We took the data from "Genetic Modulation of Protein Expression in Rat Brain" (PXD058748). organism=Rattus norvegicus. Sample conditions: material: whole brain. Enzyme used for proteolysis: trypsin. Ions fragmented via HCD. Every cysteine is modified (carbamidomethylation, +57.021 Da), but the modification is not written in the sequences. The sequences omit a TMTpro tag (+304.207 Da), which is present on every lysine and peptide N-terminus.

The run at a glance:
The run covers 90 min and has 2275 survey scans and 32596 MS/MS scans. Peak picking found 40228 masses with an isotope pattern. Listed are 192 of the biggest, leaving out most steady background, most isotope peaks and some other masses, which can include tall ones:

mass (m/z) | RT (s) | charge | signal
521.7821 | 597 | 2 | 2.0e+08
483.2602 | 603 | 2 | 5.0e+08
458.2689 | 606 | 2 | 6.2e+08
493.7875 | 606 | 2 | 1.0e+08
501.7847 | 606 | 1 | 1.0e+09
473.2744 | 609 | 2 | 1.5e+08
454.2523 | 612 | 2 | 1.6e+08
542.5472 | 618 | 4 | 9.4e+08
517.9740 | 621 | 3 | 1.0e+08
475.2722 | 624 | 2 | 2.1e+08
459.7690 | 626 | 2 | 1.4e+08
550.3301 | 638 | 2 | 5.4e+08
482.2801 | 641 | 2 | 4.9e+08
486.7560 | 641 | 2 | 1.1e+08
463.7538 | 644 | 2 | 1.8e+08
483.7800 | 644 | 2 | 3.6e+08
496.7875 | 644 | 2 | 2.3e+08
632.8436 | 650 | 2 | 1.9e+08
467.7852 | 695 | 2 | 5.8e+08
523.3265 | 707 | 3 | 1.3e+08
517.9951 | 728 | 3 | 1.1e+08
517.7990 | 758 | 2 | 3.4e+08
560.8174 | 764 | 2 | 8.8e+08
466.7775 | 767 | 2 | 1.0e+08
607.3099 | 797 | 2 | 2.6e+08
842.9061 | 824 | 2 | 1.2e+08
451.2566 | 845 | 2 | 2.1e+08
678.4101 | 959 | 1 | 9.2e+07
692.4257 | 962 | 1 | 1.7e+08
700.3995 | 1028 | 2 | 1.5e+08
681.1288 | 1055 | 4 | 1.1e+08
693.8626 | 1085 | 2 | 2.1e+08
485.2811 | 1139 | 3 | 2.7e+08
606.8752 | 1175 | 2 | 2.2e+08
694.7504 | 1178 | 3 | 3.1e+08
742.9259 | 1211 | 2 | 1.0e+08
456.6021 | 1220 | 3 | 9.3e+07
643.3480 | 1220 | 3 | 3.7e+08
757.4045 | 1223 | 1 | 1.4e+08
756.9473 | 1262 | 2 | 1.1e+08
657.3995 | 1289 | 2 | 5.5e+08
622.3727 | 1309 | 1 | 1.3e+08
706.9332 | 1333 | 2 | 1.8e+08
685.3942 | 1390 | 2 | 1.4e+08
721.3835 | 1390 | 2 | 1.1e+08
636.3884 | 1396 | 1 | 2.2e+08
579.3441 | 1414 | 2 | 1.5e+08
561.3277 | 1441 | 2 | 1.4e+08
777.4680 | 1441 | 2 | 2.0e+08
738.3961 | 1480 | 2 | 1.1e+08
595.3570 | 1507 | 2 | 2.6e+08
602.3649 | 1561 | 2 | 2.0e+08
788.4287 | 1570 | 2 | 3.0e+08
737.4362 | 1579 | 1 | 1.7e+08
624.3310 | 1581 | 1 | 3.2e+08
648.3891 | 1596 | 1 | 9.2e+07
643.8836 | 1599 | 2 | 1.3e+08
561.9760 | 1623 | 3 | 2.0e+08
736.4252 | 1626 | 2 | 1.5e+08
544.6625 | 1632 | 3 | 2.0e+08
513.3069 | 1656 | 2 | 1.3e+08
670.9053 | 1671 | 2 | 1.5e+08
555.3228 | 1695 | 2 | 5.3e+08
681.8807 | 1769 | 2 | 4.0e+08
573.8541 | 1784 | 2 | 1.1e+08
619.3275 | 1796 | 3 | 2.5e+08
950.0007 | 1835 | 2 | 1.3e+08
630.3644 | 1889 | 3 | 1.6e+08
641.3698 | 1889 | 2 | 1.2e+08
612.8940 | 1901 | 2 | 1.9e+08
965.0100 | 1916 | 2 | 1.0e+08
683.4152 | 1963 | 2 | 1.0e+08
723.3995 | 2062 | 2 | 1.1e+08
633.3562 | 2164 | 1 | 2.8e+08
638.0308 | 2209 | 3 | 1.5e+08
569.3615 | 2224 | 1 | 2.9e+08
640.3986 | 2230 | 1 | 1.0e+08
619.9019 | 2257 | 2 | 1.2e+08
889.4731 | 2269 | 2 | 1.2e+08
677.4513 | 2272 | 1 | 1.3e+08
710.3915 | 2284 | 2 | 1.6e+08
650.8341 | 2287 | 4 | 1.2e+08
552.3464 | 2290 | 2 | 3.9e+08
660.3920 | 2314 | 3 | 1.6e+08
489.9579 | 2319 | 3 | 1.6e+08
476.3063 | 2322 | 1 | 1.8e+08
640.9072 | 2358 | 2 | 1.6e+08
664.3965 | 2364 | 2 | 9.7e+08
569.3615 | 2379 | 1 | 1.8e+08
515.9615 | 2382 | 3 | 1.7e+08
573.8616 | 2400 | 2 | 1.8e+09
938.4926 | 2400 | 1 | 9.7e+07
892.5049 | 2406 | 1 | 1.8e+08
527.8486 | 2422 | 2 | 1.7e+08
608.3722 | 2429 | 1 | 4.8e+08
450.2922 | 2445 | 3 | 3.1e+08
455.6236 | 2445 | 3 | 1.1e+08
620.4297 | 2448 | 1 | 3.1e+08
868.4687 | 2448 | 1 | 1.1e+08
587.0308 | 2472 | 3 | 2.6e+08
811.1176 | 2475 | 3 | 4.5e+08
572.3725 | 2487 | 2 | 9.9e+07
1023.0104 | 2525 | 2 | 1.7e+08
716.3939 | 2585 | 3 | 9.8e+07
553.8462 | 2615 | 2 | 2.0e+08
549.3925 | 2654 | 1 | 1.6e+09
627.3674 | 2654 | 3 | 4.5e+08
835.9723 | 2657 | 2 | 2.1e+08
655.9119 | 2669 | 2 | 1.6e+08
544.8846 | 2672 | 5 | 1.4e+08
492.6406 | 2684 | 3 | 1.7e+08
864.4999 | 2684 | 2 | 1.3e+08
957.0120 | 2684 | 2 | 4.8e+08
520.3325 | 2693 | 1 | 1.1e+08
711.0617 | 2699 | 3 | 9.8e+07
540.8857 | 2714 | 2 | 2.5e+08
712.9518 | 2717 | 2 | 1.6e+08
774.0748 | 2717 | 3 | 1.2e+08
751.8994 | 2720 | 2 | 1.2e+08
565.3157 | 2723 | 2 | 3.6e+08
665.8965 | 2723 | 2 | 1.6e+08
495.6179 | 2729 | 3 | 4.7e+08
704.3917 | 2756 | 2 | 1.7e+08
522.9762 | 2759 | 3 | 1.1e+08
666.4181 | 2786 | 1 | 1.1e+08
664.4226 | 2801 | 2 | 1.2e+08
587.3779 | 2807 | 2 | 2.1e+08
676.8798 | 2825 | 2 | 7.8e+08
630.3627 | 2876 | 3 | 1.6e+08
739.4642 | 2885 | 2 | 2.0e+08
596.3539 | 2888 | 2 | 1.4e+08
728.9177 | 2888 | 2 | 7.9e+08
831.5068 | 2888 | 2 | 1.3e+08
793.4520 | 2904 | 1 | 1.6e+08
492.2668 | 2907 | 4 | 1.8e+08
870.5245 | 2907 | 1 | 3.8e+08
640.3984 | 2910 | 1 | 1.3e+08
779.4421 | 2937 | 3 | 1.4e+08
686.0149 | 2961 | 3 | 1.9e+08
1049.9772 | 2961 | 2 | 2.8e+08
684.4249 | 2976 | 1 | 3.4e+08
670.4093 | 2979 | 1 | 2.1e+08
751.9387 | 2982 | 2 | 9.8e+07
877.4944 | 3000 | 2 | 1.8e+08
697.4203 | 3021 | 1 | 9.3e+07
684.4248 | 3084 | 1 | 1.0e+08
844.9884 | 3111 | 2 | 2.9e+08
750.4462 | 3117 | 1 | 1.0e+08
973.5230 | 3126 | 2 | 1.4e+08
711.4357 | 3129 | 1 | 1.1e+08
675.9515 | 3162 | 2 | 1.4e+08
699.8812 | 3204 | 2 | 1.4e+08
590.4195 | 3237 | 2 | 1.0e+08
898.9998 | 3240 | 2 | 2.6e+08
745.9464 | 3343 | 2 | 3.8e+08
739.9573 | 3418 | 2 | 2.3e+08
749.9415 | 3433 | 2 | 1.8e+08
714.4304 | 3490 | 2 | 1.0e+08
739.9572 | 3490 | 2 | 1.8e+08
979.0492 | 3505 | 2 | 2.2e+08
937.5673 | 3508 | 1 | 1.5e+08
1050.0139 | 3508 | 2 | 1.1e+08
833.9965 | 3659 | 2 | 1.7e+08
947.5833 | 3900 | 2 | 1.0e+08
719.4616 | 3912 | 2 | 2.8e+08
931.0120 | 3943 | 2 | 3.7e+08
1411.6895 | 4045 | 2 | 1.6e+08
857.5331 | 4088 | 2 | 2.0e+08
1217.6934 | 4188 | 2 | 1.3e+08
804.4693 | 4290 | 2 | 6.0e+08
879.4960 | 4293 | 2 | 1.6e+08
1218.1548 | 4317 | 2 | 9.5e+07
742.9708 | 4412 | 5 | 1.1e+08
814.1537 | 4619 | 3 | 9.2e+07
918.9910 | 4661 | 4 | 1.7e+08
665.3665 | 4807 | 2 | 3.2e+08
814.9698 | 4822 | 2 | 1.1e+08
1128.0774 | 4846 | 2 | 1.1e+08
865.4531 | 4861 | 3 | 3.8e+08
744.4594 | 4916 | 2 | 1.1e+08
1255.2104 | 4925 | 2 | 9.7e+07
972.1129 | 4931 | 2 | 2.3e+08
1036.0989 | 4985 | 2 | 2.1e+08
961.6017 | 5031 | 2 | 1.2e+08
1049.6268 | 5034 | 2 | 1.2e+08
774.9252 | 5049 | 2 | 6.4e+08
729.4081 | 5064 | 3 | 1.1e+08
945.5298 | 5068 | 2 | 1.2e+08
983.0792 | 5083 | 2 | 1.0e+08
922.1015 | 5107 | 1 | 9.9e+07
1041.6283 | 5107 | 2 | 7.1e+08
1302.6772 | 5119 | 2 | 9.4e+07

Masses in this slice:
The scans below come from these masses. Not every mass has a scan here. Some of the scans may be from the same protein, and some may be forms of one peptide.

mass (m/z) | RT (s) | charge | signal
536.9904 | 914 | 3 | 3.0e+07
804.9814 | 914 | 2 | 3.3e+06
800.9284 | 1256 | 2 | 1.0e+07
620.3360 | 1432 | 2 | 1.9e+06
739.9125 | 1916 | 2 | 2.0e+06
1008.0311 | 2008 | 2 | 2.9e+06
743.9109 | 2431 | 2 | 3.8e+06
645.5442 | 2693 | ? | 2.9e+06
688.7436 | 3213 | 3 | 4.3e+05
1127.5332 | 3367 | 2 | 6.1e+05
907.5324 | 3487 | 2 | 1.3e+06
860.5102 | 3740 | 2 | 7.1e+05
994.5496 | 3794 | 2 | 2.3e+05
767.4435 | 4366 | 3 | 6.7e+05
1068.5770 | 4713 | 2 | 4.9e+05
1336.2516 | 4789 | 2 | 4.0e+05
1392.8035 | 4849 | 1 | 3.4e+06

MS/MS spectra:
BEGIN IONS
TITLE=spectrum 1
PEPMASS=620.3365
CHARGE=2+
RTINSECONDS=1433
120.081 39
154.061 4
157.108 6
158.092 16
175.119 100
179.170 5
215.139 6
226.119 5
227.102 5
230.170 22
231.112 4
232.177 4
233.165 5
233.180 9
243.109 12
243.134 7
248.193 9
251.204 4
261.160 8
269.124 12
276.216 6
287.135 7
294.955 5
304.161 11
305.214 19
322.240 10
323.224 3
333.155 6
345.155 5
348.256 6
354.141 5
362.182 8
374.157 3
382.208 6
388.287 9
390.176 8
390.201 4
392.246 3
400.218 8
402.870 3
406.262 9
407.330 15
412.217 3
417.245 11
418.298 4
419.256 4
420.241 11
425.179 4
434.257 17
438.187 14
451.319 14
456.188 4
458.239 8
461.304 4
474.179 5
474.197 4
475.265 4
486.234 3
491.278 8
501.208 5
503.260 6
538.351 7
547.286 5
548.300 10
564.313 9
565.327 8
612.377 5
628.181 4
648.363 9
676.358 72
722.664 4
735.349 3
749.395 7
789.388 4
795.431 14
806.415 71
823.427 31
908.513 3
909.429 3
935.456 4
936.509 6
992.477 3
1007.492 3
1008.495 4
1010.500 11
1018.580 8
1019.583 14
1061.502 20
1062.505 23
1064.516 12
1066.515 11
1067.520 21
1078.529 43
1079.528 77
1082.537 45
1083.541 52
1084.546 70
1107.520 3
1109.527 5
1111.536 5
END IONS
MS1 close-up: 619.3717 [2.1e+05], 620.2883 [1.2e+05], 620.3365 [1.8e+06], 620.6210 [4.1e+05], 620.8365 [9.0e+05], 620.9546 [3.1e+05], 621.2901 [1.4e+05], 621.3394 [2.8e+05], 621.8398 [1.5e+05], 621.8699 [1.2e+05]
Top hit: EGGQFLER
Confidence: 99%
Protein: Pleckstrin and Sec7 domain containing 3 (Psd3, A0A8I5Y8H6)
Fragment ions: imm F = 120.081; y1-H2O = 157.108; y1-NH3 = 158.092; y1 = 175.119; int GGQ = 243.109; y2-NH3 = 287.135; y2 = 304.161; whole tag = 305.214; int GQF = 333.155; int GGQF = 390.176; int FLE = 390.201; y3-NH3 = 400.218; a1 = 406.262; y3 = 417.245; b1 = 434.257; b2 = 491.278; y4-NH3 = 547.286; b3 = 548.300; y4 = 564.313; a4 = 648.363; b4 = 676.358; y6 = 749.395; y7-NH3 = 789.388; a5 = 795.431; y7 = 806.415; b5 = 823.427; a6 = 908.513; b6 = 936.509

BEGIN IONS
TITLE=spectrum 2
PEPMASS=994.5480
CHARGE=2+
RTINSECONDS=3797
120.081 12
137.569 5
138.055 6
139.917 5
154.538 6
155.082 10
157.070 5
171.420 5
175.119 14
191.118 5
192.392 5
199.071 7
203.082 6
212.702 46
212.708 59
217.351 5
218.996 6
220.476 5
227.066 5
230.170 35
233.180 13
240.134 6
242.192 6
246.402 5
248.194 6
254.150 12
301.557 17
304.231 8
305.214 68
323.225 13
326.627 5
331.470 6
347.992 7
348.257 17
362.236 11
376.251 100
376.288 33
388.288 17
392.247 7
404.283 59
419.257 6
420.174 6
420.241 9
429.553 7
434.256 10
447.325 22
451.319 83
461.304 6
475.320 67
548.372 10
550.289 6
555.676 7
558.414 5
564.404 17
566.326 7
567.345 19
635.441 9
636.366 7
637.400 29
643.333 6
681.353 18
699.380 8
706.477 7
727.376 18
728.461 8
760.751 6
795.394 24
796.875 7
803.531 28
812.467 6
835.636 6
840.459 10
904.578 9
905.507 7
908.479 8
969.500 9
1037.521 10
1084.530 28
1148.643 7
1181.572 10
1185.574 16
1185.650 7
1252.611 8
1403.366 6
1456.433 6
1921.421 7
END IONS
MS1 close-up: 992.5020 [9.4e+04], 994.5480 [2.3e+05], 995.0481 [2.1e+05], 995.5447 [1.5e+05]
Top hit: VYCLEDTPAALK
Confidence: 90%
Protein: Netrin receptor UNC5B (Unc5b, O08722)
Fragment ions: int PAA = 240.134; whole tag = 305.214; a1 = 376.288; b1 = 404.283; y1 = 451.319; y2 = 564.404; b2 = 567.345; y3 = 635.441; a3 = 699.380; y4 = 706.477; b3 = 727.376; y5 = 803.531; a4 = 812.467; b4 = 840.459; y6 = 904.578; b5 = 969.500; b6 = 1084.530; y8 = 1148.643; b7 = 1185.574

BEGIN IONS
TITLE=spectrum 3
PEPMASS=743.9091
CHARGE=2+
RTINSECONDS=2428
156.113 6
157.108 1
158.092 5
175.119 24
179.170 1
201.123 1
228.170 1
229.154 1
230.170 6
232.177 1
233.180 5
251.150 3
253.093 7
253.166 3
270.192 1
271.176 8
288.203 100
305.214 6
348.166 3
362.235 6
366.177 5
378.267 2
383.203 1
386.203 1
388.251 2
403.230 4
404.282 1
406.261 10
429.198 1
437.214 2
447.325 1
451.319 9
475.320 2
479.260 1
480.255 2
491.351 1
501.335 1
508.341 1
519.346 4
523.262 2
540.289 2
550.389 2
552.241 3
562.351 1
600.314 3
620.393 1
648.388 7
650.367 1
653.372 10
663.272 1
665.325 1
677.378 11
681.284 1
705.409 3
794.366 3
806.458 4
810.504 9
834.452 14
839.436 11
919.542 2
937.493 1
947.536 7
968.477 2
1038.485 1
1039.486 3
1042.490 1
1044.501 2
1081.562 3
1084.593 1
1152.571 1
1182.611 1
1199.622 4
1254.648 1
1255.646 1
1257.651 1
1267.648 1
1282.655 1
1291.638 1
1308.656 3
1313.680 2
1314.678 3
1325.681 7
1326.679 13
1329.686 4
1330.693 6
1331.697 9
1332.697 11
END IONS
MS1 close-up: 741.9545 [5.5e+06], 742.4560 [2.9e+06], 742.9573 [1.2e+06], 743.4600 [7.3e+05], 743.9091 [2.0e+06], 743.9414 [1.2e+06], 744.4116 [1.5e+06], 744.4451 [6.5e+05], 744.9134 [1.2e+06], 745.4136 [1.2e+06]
Top hit: TLEGELHDLR
Confidence: 99%
Protein: Prelamin-A/C (Lmna, P48679)
Fragment ions: y1-H2O = 157.108; y1-NH3 = 158.092; y1 = 175.119; int LH = 251.150; int HD = 253.093; y2-H2O = 270.192; y2-NH3 = 271.176; y2 = 288.203; whole tag = 305.214; int LHD = 366.177; a1 = 378.267; y3-NH3 = 386.203; y3 = 403.230; b1 = 406.261; int LEGE = 429.198; int GELH = 437.214; int LHDL = 479.260; a2 = 491.351; b2-H2O = 501.335; b2 = 519.346; y4-NH3 = 523.262; y4 = 540.289; b8 2+ = 600.314; a3 = 620.393; b3 = 648.388; y5 = 653.372; b4 = 705.409; a5 = 806.458; b5 = 834.452; y7 = 839.436; a6 = 919.542; b6 = 947.536; y8 = 968.477; y9 = 1081.562; b7 = 1084.593; b8 = 1199.622

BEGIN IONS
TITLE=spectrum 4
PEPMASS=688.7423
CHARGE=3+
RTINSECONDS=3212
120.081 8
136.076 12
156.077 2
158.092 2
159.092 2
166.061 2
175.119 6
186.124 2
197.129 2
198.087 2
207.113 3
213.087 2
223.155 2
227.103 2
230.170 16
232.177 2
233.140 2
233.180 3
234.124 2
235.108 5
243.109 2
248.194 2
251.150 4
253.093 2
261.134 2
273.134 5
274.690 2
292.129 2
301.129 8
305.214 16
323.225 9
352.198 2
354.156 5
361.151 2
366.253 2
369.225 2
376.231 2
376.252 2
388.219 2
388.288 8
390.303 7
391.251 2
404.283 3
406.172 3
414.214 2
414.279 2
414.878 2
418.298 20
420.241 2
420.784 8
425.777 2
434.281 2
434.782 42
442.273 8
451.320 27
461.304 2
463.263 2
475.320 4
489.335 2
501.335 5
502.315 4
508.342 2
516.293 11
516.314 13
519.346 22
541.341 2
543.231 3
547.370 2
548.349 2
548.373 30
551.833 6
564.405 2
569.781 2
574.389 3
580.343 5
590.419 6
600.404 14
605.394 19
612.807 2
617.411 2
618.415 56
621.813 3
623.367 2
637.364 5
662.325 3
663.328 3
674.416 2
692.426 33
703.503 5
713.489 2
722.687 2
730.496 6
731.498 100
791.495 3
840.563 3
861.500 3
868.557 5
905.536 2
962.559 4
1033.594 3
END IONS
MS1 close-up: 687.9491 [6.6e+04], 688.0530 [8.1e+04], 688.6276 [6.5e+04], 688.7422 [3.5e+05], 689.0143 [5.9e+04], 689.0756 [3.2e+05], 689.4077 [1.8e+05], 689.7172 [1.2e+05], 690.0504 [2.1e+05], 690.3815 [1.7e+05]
Top hit: LTVLHYAGNVSGPK
Confidence: 99%
Protein: Ankyrin 3 (Ank3, A0ABK0M8U1)
Fragment ions: imm Y = 136.076; int YA-CO = 207.113; int LH-CO = 223.155; int YA = 235.108; int AGN = 243.109; int LH = 251.150; int HY-CO = 273.134; y2 2+ = 274.690; int YAG = 292.129; int HY = 301.129; whole tag = 305.214; a1 = 390.303; int YAGN = 406.172; int LHY = 414.214; b1 = 418.298; b5-H2O 2+ = 425.777; b5 2+ = 434.782; y1 = 451.320; b2-H2O = 501.335; b6 2+ = 516.314; b2 = 519.346; y2 = 548.373; b7 2+ = 551.833; b8 2+ = 580.343; a3 = 590.419; b3-H2O = 600.404; y3 = 605.394; b3 = 618.415; b9 2+ = 637.364; y4-H2O = 674.416; y4 = 692.426; a4 = 703.503; b4-H2O = 713.489; b4 = 731.498; y5 = 791.495; a5 = 840.563; b5 = 868.557; y6 = 905.536; y7 = 962.559; y8 = 1033.594

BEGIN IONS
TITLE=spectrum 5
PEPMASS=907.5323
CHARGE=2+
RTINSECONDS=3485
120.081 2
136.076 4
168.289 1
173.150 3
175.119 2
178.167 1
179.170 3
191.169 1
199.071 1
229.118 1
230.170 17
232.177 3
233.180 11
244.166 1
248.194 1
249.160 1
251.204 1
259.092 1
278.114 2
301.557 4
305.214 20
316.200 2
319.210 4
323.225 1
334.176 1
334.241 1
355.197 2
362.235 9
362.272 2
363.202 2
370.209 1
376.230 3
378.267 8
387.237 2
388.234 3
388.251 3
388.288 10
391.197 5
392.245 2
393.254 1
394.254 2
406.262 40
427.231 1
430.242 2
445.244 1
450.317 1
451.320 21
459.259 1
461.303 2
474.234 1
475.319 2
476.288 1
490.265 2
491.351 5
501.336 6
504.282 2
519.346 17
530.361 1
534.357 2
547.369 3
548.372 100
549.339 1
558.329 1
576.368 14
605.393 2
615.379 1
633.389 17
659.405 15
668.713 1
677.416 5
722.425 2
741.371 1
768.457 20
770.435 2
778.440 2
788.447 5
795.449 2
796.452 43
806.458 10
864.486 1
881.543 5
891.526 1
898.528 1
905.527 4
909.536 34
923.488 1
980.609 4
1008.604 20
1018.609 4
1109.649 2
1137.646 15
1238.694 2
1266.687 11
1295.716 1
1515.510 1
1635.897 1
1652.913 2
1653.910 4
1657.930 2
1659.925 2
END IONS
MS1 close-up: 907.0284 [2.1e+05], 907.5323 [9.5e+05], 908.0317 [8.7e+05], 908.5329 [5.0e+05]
Top hit: TLGGYLVEEPK
Confidence: 99%
Protein: Netrin receptor UNC5B (Unc5b, O08722)
Fragment ions: imm Y = 136.076; int VE = 229.118; int EE = 259.092; int GGY = 278.114; whole tag = 305.214; int GYL = 334.176; a1 = 378.267; int LGGY = 391.197; b1 = 406.262; y1 = 451.320; a2 = 491.351; b2-H2O = 501.336; b2 = 519.346; y2-H2O = 530.361; y2 = 548.372; b3 = 576.368; a4 = 605.393; b4-H2O = 615.379; b4 = 633.389; y3-H2O = 659.405; y3 = 677.416; a5 = 768.457; b5-H2O = 778.440; y4-H2O = 788.447; b5 = 796.452; y4 = 806.458; a6 = 881.543; b6-H2O = 891.526; parent-H2O 2+ = 898.528; y5 = 905.527; b6 = 909.536; a7 = 980.609; b7 = 1008.604; y6 = 1018.609; a8 = 1109.649; b8 = 1137.646; y8 = 1238.694; b9 = 1266.687; y9 = 1295.716

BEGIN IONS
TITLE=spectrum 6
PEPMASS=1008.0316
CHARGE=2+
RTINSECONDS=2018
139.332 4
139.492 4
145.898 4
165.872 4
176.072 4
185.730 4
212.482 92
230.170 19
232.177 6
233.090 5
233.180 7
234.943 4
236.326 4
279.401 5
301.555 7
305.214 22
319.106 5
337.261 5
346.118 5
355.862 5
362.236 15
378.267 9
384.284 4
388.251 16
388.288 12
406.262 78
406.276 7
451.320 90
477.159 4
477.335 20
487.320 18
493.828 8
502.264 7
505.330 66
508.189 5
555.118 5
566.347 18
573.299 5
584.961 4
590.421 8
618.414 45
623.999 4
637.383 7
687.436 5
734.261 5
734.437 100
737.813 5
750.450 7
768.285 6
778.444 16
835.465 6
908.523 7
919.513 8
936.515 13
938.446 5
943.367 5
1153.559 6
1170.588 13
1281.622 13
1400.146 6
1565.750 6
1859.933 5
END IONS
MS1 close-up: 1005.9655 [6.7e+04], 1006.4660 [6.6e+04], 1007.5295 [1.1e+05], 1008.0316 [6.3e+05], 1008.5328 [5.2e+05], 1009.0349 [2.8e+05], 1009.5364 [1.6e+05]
Top hit: TVLCGTCGQPADK
Confidence: 99%
Protein: Prelamin-A/C (Lmna, P48679)
Fragment ions: whole tag = 305.214; int CGT = 319.106; int CGQ = 346.118; a1 = 378.267; b1 = 406.262; y1 = 451.320; a2 = 477.335; b2-H2O = 487.320; b2 = 505.330; y2 = 566.347; a3 = 590.421; b3 = 618.414; y3 = 637.383; y4 = 734.437; a4 = 750.450; b4 = 778.444; b5 = 835.465; a6 = 908.523; y6 = 919.513; b6 = 936.515; b8 = 1153.559; b9 = 1281.622

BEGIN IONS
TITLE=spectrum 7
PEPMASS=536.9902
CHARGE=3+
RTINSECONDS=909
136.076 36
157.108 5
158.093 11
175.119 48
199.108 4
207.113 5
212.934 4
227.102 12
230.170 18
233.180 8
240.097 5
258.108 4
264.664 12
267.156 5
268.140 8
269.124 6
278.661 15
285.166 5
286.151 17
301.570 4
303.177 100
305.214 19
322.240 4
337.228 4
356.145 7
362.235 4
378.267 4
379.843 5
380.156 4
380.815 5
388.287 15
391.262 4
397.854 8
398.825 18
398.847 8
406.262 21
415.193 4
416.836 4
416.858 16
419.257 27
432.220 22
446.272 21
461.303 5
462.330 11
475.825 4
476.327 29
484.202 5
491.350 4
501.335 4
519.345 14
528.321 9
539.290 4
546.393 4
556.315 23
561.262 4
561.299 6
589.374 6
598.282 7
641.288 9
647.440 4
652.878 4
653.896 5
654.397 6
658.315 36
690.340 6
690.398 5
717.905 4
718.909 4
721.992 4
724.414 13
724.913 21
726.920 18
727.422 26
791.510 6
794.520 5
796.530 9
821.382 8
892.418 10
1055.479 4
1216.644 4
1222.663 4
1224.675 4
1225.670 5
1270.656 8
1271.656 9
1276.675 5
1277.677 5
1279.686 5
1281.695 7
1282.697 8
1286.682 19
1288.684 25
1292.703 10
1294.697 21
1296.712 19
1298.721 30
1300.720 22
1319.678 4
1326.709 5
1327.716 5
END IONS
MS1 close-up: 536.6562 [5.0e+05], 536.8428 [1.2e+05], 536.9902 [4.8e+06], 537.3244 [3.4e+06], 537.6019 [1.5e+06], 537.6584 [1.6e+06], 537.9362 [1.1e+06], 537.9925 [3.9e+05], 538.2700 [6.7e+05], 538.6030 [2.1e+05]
Top hit: TLKPEEQR
Confidence: 99%
Protein: Plectin (Plec, P30427)
Fragment ions: y1-H2O = 157.108; y1-NH3 = 158.093; y1 = 175.119; y2-H2O = 285.166; y2-NH3 = 286.151; y2 = 303.177; whole tag = 305.214; int PEE = 356.145; a1 = 378.267; b1 = 406.262; y3-NH3 = 415.193; y3 = 432.220; b3 2+ = 476.327; int PEEQ = 484.202; a2 = 491.350; b2-H2O = 501.335; b2 = 519.345; y4 = 561.262; b5 2+ = 589.374; y5-NH3 = 641.288; b6 2+ = 653.896; b6 2+ iso1 = 654.397; y5 = 658.315

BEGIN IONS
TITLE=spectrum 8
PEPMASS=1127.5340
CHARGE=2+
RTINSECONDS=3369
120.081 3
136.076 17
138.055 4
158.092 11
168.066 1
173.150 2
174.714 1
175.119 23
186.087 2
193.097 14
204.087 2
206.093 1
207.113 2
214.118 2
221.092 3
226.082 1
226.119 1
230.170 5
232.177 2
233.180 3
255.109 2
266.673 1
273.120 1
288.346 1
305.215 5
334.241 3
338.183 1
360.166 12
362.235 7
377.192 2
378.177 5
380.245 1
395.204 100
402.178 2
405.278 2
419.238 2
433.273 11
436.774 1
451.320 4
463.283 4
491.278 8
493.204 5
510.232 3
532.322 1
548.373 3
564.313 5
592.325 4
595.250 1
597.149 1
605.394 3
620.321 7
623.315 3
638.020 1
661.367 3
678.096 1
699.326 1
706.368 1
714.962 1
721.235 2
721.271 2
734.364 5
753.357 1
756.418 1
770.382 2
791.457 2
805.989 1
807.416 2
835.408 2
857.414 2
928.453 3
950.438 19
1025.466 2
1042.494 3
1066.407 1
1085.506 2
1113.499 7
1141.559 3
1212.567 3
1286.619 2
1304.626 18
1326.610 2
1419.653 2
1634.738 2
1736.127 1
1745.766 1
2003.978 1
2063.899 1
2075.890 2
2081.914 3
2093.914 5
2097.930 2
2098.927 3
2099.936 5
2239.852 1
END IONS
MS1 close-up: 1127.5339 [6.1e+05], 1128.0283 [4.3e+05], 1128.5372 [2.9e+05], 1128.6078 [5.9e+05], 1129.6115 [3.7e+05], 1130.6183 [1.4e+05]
Top hit: GEENTDYVNASFIDGYR
Confidence: 99%
Protein: Receptor-type tyrosine-protein phosphatase alpha (Ptpra, A0A8J8YBN3)
Fragment ions: imm F = 120.081; imm Y = 136.076; y1-NH3 = 158.092; y1 = 175.119; int NA = 186.087; int GY-CO = 193.097; int VN = 214.118; int GY = 221.092; int NAS-H2O = 255.109; int NAS = 273.120; whole tag = 305.215; a1 = 334.241; y2 = 338.183; b1 = 362.235; y3-H2O = 377.192; y3-NH3 = 378.177; y3 = 395.204; a2 = 463.283; b2 = 491.278; y4-NH3 = 493.204; y4 = 510.232; a3 = 592.325; b3 = 620.321; y5 = 623.315; a4 = 706.368; b4 = 734.364; y6-NH3 = 753.357; y6 = 770.382; a5 = 807.416; b5 = 835.408; y7 = 857.414; y8 = 928.453; b6 = 950.438; y9-NH3 = 1025.466; y9 = 1042.494; a7 = 1085.506; b7 = 1113.499; y10 = 1141.559; b8 = 1212.567; y11-H2O = 1286.619; y11 = 1304.626; b9 = 1326.610; y12 = 1419.653; y14 = 1634.738; y15-H2O = 1745.766

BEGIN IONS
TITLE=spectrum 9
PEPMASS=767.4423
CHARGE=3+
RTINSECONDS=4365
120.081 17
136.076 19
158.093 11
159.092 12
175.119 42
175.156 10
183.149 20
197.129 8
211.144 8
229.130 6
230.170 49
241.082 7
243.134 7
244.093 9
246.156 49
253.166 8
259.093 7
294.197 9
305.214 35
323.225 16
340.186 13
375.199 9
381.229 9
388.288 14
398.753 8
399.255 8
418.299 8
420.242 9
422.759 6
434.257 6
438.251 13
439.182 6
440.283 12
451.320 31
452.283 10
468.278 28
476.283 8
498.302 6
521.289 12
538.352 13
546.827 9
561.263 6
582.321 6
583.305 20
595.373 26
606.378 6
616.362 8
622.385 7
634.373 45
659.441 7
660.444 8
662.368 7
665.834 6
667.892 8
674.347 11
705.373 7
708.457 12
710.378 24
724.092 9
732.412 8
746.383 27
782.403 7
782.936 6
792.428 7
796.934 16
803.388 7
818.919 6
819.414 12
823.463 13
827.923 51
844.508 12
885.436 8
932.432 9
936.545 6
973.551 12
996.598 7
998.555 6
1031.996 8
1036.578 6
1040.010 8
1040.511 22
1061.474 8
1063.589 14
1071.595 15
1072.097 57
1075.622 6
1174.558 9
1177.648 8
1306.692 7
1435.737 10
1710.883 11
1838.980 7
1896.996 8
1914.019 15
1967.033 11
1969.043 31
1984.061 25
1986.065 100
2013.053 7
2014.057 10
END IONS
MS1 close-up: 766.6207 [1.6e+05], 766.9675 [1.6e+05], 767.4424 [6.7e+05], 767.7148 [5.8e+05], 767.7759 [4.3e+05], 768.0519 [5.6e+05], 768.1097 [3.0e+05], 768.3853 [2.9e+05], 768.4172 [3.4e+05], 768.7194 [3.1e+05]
Top hit: YNQILRIEEELGSK
Confidence: 99%
Protein: Alpha-enolase (Eno1, P04764)
Fragment ions: imm Y = 136.076; whole tag = 305.214; a1 = 440.283; y1 = 451.320; b1 = 468.278; y2 = 538.352; b6 2+ = 546.827; b2 = 582.321; y3 = 595.373; b8 2+ = 667.892; y4 = 708.457; b3 = 710.378; b9 2+ = 732.412; b10 2+ = 796.934; b4 = 823.463; b5 = 936.545; b6-NH3 = 1075.622

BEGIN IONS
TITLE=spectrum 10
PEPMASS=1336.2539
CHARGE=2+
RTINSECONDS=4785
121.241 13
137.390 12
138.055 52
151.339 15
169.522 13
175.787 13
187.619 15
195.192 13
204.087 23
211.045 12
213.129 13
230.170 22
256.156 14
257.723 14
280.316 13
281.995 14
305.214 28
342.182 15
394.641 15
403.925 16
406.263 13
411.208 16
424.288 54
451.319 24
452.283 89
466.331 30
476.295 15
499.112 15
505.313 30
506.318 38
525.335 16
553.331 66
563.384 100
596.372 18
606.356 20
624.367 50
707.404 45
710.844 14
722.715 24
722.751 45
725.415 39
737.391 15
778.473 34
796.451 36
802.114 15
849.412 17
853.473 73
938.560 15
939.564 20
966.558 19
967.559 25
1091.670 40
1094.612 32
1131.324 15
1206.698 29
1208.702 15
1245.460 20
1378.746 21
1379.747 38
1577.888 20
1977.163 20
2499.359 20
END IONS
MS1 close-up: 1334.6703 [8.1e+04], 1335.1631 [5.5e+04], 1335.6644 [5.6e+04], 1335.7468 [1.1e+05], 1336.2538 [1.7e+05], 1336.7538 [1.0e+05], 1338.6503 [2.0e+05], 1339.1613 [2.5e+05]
Top hit: FTATAGIQVVGDDLTVTNLK
Confidence: 90%
Protein: a variant or close relative of Alpha-enolase (Eno1, P04764)
Fragment ions: whole tag = 305.214; a1 = 424.288; y1 = 451.319; b1 = 452.283; a2 = 525.335; b2 = 553.331; a3 = 596.372; b3-H2O = 606.356; b3 = 624.367; b4-H2O = 707.404; b4 = 725.415; b5 = 796.451; b6 = 853.473; a7 = 938.560; b7 = 966.558; b8 = 1094.612

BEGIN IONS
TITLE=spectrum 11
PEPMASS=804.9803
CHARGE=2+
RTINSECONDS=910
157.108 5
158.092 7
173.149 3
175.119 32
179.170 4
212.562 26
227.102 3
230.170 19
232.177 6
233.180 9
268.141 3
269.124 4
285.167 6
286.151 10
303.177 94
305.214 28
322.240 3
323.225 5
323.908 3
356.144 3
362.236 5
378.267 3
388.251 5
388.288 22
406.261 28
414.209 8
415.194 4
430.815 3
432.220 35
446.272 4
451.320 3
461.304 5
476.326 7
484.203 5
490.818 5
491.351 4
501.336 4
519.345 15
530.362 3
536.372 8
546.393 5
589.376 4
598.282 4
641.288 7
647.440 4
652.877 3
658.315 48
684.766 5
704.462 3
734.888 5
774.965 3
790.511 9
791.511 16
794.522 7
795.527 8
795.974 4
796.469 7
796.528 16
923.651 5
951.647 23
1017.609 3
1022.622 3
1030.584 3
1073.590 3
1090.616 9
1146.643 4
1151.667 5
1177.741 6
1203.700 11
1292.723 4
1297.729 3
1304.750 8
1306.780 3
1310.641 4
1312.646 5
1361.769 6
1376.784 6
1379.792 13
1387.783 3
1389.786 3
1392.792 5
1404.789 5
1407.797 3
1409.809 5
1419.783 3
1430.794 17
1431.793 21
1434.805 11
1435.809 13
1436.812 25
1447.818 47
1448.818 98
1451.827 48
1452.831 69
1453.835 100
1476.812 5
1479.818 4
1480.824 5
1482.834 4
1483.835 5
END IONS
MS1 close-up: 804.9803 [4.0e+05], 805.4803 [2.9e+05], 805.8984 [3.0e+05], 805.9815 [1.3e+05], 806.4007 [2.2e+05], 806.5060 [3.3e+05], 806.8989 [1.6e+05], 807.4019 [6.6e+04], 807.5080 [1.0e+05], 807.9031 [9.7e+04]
The same neutral mass as scan 7, in a different charge state and at about the same time. The peaks in common include that scan's b1, b2, b5 2+, y1, y2, y3 and y5.
Top hit: TLKPEEQR
Confidence: 99%
Protein: Plectin (Plec, P30427)
Fragment ions: y1-H2O = 157.108; y1-NH3 = 158.092; y1 = 175.119; y2-H2O = 285.167; y2-NH3 = 286.151; y2 = 303.177; whole tag = 305.214; int PEE = 356.144; a1 = 378.267; b1 = 406.261; y3-H2O = 414.209; y3-NH3 = 415.194; y3 = 432.220; int PEEQ = 484.203; a2 = 491.351; b2-H2O = 501.336; b2 = 519.345; b5 2+ = 589.376; y5-NH3 = 641.288; y5 = 658.315; parent-H2O 2+ = 795.974; parent-NH3 2+ = 796.469; a3 = 923.651; b3 = 951.647; y6-NH3 = 1073.590; y6 = 1090.616; b5 = 1177.741; y7 = 1203.700; b6 = 1306.780

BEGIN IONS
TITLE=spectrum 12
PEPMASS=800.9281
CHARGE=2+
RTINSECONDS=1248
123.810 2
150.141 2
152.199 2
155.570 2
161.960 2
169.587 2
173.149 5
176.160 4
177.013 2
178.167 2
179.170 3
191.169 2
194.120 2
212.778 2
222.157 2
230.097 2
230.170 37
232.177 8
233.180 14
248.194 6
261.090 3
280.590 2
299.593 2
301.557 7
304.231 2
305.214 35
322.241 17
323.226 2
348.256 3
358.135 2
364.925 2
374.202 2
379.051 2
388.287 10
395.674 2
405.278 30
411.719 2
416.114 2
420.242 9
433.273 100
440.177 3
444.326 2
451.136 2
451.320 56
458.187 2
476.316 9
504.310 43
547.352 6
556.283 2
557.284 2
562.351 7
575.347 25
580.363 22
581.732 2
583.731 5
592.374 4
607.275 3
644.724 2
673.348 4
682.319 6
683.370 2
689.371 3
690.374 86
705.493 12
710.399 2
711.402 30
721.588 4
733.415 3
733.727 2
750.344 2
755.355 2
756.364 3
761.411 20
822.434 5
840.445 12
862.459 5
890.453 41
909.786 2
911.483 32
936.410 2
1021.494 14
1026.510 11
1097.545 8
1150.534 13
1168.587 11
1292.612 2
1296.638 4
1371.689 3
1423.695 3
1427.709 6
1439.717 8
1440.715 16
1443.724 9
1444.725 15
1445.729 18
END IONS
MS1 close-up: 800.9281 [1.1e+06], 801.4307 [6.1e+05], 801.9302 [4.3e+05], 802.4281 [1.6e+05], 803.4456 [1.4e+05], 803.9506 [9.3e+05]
Top hit: QAADAEMEK
Confidence: 99%
Protein: Plectin (Plec, P30427)
Fragment ions: int EM = 261.090; whole tag = 305.214; a1 = 405.278; y4-H2O 2+ = 411.719; b1 = 433.273; y1 = 451.320; a2 = 476.316; b2 = 504.310; a3 = 547.352; y2-H2O = 562.351; b3 = 575.347; y2 = 580.363; b4-NH3 = 673.348; b4 = 690.374; y3 = 711.402; a5 = 733.415; b5 = 761.411; y4-H2O = 822.434; y4 = 840.445; a6 = 862.459; b6 = 890.453; y5 = 911.483; b7 = 1021.494; y6 = 1026.510; y7 = 1097.545; b8 = 1150.534; y8 = 1168.587

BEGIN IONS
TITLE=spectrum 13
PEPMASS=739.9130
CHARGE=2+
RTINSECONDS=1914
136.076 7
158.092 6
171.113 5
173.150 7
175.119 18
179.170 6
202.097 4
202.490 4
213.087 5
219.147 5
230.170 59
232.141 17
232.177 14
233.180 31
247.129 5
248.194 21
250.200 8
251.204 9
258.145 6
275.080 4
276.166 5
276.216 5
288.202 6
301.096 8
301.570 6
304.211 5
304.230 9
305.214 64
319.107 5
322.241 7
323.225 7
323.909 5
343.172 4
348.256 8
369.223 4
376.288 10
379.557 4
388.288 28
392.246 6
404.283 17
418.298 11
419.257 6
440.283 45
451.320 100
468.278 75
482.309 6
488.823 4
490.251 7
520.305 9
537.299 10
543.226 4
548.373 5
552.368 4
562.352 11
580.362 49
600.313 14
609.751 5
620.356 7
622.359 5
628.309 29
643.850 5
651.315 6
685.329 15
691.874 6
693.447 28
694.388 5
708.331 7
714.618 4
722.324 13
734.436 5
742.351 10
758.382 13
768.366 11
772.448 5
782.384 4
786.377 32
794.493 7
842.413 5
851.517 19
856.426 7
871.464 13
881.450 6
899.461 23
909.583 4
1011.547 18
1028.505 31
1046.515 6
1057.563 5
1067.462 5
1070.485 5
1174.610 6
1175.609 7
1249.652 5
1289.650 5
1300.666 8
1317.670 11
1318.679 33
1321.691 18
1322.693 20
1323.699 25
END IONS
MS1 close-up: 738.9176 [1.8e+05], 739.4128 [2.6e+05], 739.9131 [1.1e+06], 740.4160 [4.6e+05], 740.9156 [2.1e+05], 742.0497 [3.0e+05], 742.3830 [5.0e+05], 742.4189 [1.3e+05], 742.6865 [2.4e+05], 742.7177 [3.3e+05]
Top hit: YCGTLEK
Confidence: 99%
Protein: Rho GTPase-activating protein 26 (Arhgap26, A0A8I6APL5)
Fragment ions: imm Y = 136.076; int CGT-H2O = 301.096; whole tag = 305.214; int CGT = 319.107; a1 = 440.283; y1 = 451.320; b1 = 468.278; y2-H2O = 562.352; y2 = 580.362; a2 = 600.313; b2 = 628.309; b3 = 685.329; y3 = 693.447; a4 = 758.382; b4-H2O = 768.366; b4 = 786.377; y4 = 794.493; y5 = 851.517; a5 = 871.464; b5-H2O = 881.450; b5 = 899.461; y6 = 1011.547; b6 = 1028.505

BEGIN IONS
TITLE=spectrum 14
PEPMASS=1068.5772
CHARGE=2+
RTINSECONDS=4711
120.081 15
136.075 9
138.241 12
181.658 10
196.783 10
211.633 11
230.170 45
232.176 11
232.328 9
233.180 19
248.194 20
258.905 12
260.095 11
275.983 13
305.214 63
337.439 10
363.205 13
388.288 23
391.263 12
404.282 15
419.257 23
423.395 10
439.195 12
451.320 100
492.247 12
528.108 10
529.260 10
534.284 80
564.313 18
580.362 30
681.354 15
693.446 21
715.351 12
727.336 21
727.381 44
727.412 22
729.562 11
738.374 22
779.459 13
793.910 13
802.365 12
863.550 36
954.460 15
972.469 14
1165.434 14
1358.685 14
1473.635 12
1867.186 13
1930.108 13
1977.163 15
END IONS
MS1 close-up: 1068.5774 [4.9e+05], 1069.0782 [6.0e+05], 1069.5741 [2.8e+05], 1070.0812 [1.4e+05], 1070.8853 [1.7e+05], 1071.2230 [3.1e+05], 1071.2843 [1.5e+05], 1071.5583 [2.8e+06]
Top hit: NDFGFSVSDGLLEK
Confidence: 99%
Protein: Glutamate receptor-interacting protein 2 (Grip2, Q9WTW1)
Fragment ions: imm F = 120.081; whole tag = 305.214; a1 = 391.263; b1 = 419.257; int FGFS = 439.195; y1 = 451.320; b2 = 534.284; y2 = 580.362; b3 = 681.354; y3 = 693.446; b4 = 738.374; y5 = 863.550; b6-H2O = 954.460; b6 = 972.469

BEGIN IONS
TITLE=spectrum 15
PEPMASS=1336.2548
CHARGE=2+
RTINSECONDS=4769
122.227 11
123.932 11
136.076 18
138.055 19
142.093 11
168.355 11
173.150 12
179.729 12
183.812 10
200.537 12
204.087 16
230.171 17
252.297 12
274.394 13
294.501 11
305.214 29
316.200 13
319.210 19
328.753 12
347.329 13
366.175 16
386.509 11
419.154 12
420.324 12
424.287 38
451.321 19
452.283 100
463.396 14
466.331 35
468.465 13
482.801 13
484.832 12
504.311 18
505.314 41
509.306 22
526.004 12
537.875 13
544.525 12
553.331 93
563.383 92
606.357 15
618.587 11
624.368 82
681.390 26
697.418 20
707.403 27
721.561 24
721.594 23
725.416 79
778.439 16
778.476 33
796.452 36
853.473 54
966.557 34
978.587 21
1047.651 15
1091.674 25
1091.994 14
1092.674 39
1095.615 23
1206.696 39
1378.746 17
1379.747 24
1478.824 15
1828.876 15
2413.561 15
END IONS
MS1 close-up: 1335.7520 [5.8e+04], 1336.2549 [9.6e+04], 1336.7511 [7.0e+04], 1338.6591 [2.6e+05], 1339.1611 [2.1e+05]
Same precursor as scan 10 and at about the same time. Shared peaks include that scan's b1, b2, b3, b4, b5, b6, b7 and y1.
Top hit: FTATAGIQVVGDDLTVTNLK
Confidence: 90%
Protein: a variant or close relative of Alpha-enolase (Eno1, P04764)
Fragment ions: whole tag = 305.214; a1 = 424.287; y1 = 451.321; b1 = 452.283; b2 = 553.331; b3-H2O = 606.357; b3 = 624.368; y10-H2O 2+ = 681.390; a4 = 697.418; b4-H2O = 707.403; b4 = 725.416; b5-H2O = 778.439; b5 = 796.452; b6 = 853.473; b7 = 966.557

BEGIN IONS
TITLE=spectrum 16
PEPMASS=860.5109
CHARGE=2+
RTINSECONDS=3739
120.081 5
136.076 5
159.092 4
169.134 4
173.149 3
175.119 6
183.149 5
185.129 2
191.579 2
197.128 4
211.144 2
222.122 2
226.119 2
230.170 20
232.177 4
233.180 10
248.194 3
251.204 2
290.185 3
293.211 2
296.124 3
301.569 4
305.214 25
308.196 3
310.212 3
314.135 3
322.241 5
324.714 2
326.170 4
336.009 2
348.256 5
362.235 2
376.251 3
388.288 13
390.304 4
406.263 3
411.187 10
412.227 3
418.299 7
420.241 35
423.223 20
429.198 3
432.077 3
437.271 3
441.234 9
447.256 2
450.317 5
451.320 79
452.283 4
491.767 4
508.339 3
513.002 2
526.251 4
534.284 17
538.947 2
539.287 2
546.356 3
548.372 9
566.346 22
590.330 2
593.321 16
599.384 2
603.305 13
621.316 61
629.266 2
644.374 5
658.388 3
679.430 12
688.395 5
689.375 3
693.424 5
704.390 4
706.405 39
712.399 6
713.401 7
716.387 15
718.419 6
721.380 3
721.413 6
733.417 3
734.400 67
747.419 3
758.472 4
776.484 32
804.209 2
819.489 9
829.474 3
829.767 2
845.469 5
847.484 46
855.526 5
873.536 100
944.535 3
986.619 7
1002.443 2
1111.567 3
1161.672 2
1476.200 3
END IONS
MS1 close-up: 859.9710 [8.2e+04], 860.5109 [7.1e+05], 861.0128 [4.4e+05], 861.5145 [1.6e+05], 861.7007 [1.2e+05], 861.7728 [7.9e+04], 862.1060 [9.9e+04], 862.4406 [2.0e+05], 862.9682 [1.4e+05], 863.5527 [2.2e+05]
Top hit: DNSILPPLDK
Confidence: 99%
Protein: Tight junction protein ZO-1 (Tjp1, A0A0G2K2P5)
Fragment ions: int LP-CO = 183.149; int LP = 211.144; whole tag = 305.214; int LPP = 308.196; int PLD = 326.170; b1 = 420.241; int PPLD = 423.223; y5 2+ = 437.271; y1 = 451.320; b2 = 534.284; y2 = 566.346; a3 = 593.321; b3-H2O = 603.305; b3 = 621.316; y3 = 679.430; a4 = 706.405; b4-H2O = 716.387; b4 = 734.400; y4-H2O = 758.472; y4 = 776.484; a5 = 819.489; b5-H2O = 829.474; b5 = 847.484; y5-H2O = 855.526; y5 = 873.536; b6 = 944.535; y6 = 986.619

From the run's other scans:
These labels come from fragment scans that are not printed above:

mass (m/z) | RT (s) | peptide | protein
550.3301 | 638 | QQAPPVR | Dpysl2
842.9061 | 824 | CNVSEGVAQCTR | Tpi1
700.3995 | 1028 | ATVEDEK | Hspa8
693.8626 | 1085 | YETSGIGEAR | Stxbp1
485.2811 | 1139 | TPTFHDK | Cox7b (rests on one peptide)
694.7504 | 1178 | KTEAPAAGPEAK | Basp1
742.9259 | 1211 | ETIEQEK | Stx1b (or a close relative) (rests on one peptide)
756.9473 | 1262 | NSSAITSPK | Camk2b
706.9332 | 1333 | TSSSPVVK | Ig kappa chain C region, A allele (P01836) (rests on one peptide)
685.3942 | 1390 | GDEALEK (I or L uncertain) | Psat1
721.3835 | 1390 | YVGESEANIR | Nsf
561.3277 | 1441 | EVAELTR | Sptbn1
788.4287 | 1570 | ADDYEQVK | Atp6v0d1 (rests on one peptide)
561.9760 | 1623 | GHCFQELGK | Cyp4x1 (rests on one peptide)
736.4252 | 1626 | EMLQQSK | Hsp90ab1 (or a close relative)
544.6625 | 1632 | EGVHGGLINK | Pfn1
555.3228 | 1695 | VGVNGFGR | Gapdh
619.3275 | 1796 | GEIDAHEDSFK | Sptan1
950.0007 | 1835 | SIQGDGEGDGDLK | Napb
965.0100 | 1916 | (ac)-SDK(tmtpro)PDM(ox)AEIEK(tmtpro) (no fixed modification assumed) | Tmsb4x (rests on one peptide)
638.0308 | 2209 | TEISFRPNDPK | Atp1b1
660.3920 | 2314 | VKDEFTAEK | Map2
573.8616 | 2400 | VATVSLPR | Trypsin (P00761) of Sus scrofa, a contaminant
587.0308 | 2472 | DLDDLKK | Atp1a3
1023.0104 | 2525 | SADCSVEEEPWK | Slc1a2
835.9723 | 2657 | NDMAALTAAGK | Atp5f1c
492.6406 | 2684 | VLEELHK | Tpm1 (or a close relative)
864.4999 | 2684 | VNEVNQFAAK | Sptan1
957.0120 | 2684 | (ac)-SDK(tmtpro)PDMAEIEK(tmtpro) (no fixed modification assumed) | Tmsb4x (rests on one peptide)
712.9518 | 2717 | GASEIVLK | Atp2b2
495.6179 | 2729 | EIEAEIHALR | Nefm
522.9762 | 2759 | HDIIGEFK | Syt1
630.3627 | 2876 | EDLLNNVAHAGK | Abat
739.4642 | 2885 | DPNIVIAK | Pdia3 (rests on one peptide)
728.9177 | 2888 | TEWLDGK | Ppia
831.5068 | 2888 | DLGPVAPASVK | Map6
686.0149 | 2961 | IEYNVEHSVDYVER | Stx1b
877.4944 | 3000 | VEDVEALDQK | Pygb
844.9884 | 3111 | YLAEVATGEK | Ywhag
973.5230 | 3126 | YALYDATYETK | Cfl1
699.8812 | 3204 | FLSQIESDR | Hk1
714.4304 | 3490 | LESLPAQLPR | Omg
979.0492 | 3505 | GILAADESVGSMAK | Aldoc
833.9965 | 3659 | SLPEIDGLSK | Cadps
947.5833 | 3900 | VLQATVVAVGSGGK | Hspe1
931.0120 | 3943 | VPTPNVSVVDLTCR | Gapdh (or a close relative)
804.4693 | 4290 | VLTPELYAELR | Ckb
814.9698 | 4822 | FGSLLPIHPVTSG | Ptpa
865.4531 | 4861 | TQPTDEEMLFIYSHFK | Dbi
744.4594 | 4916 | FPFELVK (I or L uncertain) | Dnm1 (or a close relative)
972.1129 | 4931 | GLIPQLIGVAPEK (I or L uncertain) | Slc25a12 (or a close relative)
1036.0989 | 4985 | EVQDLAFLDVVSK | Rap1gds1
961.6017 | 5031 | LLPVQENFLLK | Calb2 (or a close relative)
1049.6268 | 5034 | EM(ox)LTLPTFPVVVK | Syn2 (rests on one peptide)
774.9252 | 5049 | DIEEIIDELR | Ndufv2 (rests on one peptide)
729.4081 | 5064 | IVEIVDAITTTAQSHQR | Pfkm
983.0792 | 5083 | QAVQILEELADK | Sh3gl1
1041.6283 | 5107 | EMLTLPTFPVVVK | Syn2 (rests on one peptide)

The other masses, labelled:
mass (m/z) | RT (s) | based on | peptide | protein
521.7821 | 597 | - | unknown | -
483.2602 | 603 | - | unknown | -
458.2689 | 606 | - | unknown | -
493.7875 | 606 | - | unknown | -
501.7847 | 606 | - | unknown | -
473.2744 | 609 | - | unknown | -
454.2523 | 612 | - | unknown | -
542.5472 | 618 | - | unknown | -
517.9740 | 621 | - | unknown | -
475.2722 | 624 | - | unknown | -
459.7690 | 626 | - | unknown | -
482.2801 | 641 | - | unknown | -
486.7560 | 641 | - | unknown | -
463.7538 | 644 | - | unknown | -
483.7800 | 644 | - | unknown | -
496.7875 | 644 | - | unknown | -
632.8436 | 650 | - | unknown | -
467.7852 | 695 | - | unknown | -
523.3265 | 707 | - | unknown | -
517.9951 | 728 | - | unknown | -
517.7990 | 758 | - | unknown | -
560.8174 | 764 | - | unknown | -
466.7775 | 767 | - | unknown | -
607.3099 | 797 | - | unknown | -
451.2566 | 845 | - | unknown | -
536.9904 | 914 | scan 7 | TLKPEEQR | Plec
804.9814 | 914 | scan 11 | TLKPEEQR | Plec
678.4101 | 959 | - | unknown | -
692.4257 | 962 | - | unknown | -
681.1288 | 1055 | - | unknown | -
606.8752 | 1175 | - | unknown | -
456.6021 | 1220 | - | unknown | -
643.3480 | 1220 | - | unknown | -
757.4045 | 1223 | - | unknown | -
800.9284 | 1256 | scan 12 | QAADAEMEK | Plec
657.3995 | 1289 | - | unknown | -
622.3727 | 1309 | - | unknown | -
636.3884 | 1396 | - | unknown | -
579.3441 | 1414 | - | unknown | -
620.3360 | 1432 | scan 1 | EGGQFLER | Psd3
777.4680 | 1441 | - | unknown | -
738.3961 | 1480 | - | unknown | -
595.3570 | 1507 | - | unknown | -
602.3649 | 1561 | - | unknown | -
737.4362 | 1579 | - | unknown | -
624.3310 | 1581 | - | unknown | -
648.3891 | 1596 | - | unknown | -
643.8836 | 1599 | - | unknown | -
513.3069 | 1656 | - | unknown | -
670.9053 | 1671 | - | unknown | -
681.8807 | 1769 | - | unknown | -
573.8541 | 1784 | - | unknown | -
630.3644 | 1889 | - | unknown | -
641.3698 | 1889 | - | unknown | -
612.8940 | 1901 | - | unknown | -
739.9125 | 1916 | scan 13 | YCGTLEK | Arhgap26
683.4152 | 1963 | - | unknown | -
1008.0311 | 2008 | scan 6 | TVLCGTCGQPADK | Lmna
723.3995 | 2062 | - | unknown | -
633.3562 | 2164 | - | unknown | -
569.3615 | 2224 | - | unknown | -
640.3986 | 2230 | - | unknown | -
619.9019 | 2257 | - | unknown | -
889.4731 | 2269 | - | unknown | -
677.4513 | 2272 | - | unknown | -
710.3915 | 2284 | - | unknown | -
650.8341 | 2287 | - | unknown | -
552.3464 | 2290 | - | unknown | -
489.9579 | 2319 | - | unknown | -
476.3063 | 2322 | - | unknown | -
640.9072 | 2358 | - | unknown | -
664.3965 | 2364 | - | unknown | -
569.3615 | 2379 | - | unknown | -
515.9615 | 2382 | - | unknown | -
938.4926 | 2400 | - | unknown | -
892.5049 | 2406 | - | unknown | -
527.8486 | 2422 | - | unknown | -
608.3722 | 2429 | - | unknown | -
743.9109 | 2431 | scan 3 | TLEGELHDLR | Lmna
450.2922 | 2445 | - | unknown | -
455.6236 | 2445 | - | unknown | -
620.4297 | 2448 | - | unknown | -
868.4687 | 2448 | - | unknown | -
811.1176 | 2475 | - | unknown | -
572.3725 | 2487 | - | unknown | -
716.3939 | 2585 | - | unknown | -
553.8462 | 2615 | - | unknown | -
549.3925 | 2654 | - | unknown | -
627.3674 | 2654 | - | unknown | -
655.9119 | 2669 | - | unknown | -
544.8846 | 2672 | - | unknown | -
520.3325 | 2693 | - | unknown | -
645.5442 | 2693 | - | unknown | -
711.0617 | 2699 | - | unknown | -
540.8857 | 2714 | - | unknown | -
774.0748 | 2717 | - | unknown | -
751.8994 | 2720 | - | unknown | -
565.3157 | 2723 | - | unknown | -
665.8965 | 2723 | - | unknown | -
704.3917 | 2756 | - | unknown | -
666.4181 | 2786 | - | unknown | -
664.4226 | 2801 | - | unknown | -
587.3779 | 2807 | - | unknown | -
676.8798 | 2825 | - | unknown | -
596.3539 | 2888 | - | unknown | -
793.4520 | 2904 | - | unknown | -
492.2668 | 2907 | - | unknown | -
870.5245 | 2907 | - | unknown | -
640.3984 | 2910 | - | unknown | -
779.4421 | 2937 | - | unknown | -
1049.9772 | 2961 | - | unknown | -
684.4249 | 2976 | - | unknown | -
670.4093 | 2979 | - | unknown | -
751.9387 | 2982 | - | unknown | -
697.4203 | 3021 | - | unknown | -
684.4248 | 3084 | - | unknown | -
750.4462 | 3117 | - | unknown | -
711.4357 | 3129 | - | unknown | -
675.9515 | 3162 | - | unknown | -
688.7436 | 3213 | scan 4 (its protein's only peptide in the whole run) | LTVLHYAGNVSGPK | Ank3 (rests on one peptide)
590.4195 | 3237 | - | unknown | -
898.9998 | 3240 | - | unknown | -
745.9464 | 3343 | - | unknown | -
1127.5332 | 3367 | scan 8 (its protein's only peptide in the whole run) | GEENTDYVNASFIDGYR | Ptpra (rests on one peptide)
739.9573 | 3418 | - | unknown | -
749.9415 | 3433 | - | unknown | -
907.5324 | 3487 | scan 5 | TLGGYLVEEPK | Unc5b
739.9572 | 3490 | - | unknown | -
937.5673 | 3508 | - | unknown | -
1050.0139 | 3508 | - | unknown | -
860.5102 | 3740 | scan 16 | DNSILPPLDK | Tjp1
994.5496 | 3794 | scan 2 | VYCLEDTPAALK | Unc5b
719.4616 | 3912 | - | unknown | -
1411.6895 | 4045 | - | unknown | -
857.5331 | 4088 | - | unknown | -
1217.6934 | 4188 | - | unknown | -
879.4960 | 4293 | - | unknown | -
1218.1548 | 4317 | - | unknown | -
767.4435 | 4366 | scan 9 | YNQILRIEEELGSK | Eno1
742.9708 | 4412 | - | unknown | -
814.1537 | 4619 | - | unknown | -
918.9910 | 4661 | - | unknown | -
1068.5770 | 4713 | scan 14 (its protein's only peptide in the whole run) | NDFGFSVSDGLLEK | Grip2 (rests on one peptide)
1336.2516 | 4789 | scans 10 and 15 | FTATAGIQVVGDDLTVTNLK | a variant or close relative of Eno1
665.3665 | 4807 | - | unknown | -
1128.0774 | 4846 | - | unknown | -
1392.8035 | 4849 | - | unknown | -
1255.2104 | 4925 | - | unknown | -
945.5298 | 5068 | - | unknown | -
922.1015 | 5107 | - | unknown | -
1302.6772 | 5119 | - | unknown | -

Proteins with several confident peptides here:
- Scans 2 and 5: 2 peptides of Netrin receptor UNC5B (Unc5b, O08722). These scans cover residues 714-725 and 733-743 of its 945 residues.
- Scans 3 and 6: 2 peptides of Prelamin-A/C (Lmna, P48679). These scans cover residues 157-166 and 587-599 of its 665 residues.
- Scans 7, 11 and 12: 2 peptides of Plectin (Plec, P30427). These scans cover residues 1056-1063 and 2301-2309 of its 4687 residues.
- Scans 9, 10 and 15: 2 peptides of Alpha-enolase (Eno1, P04764) or of its close relatives.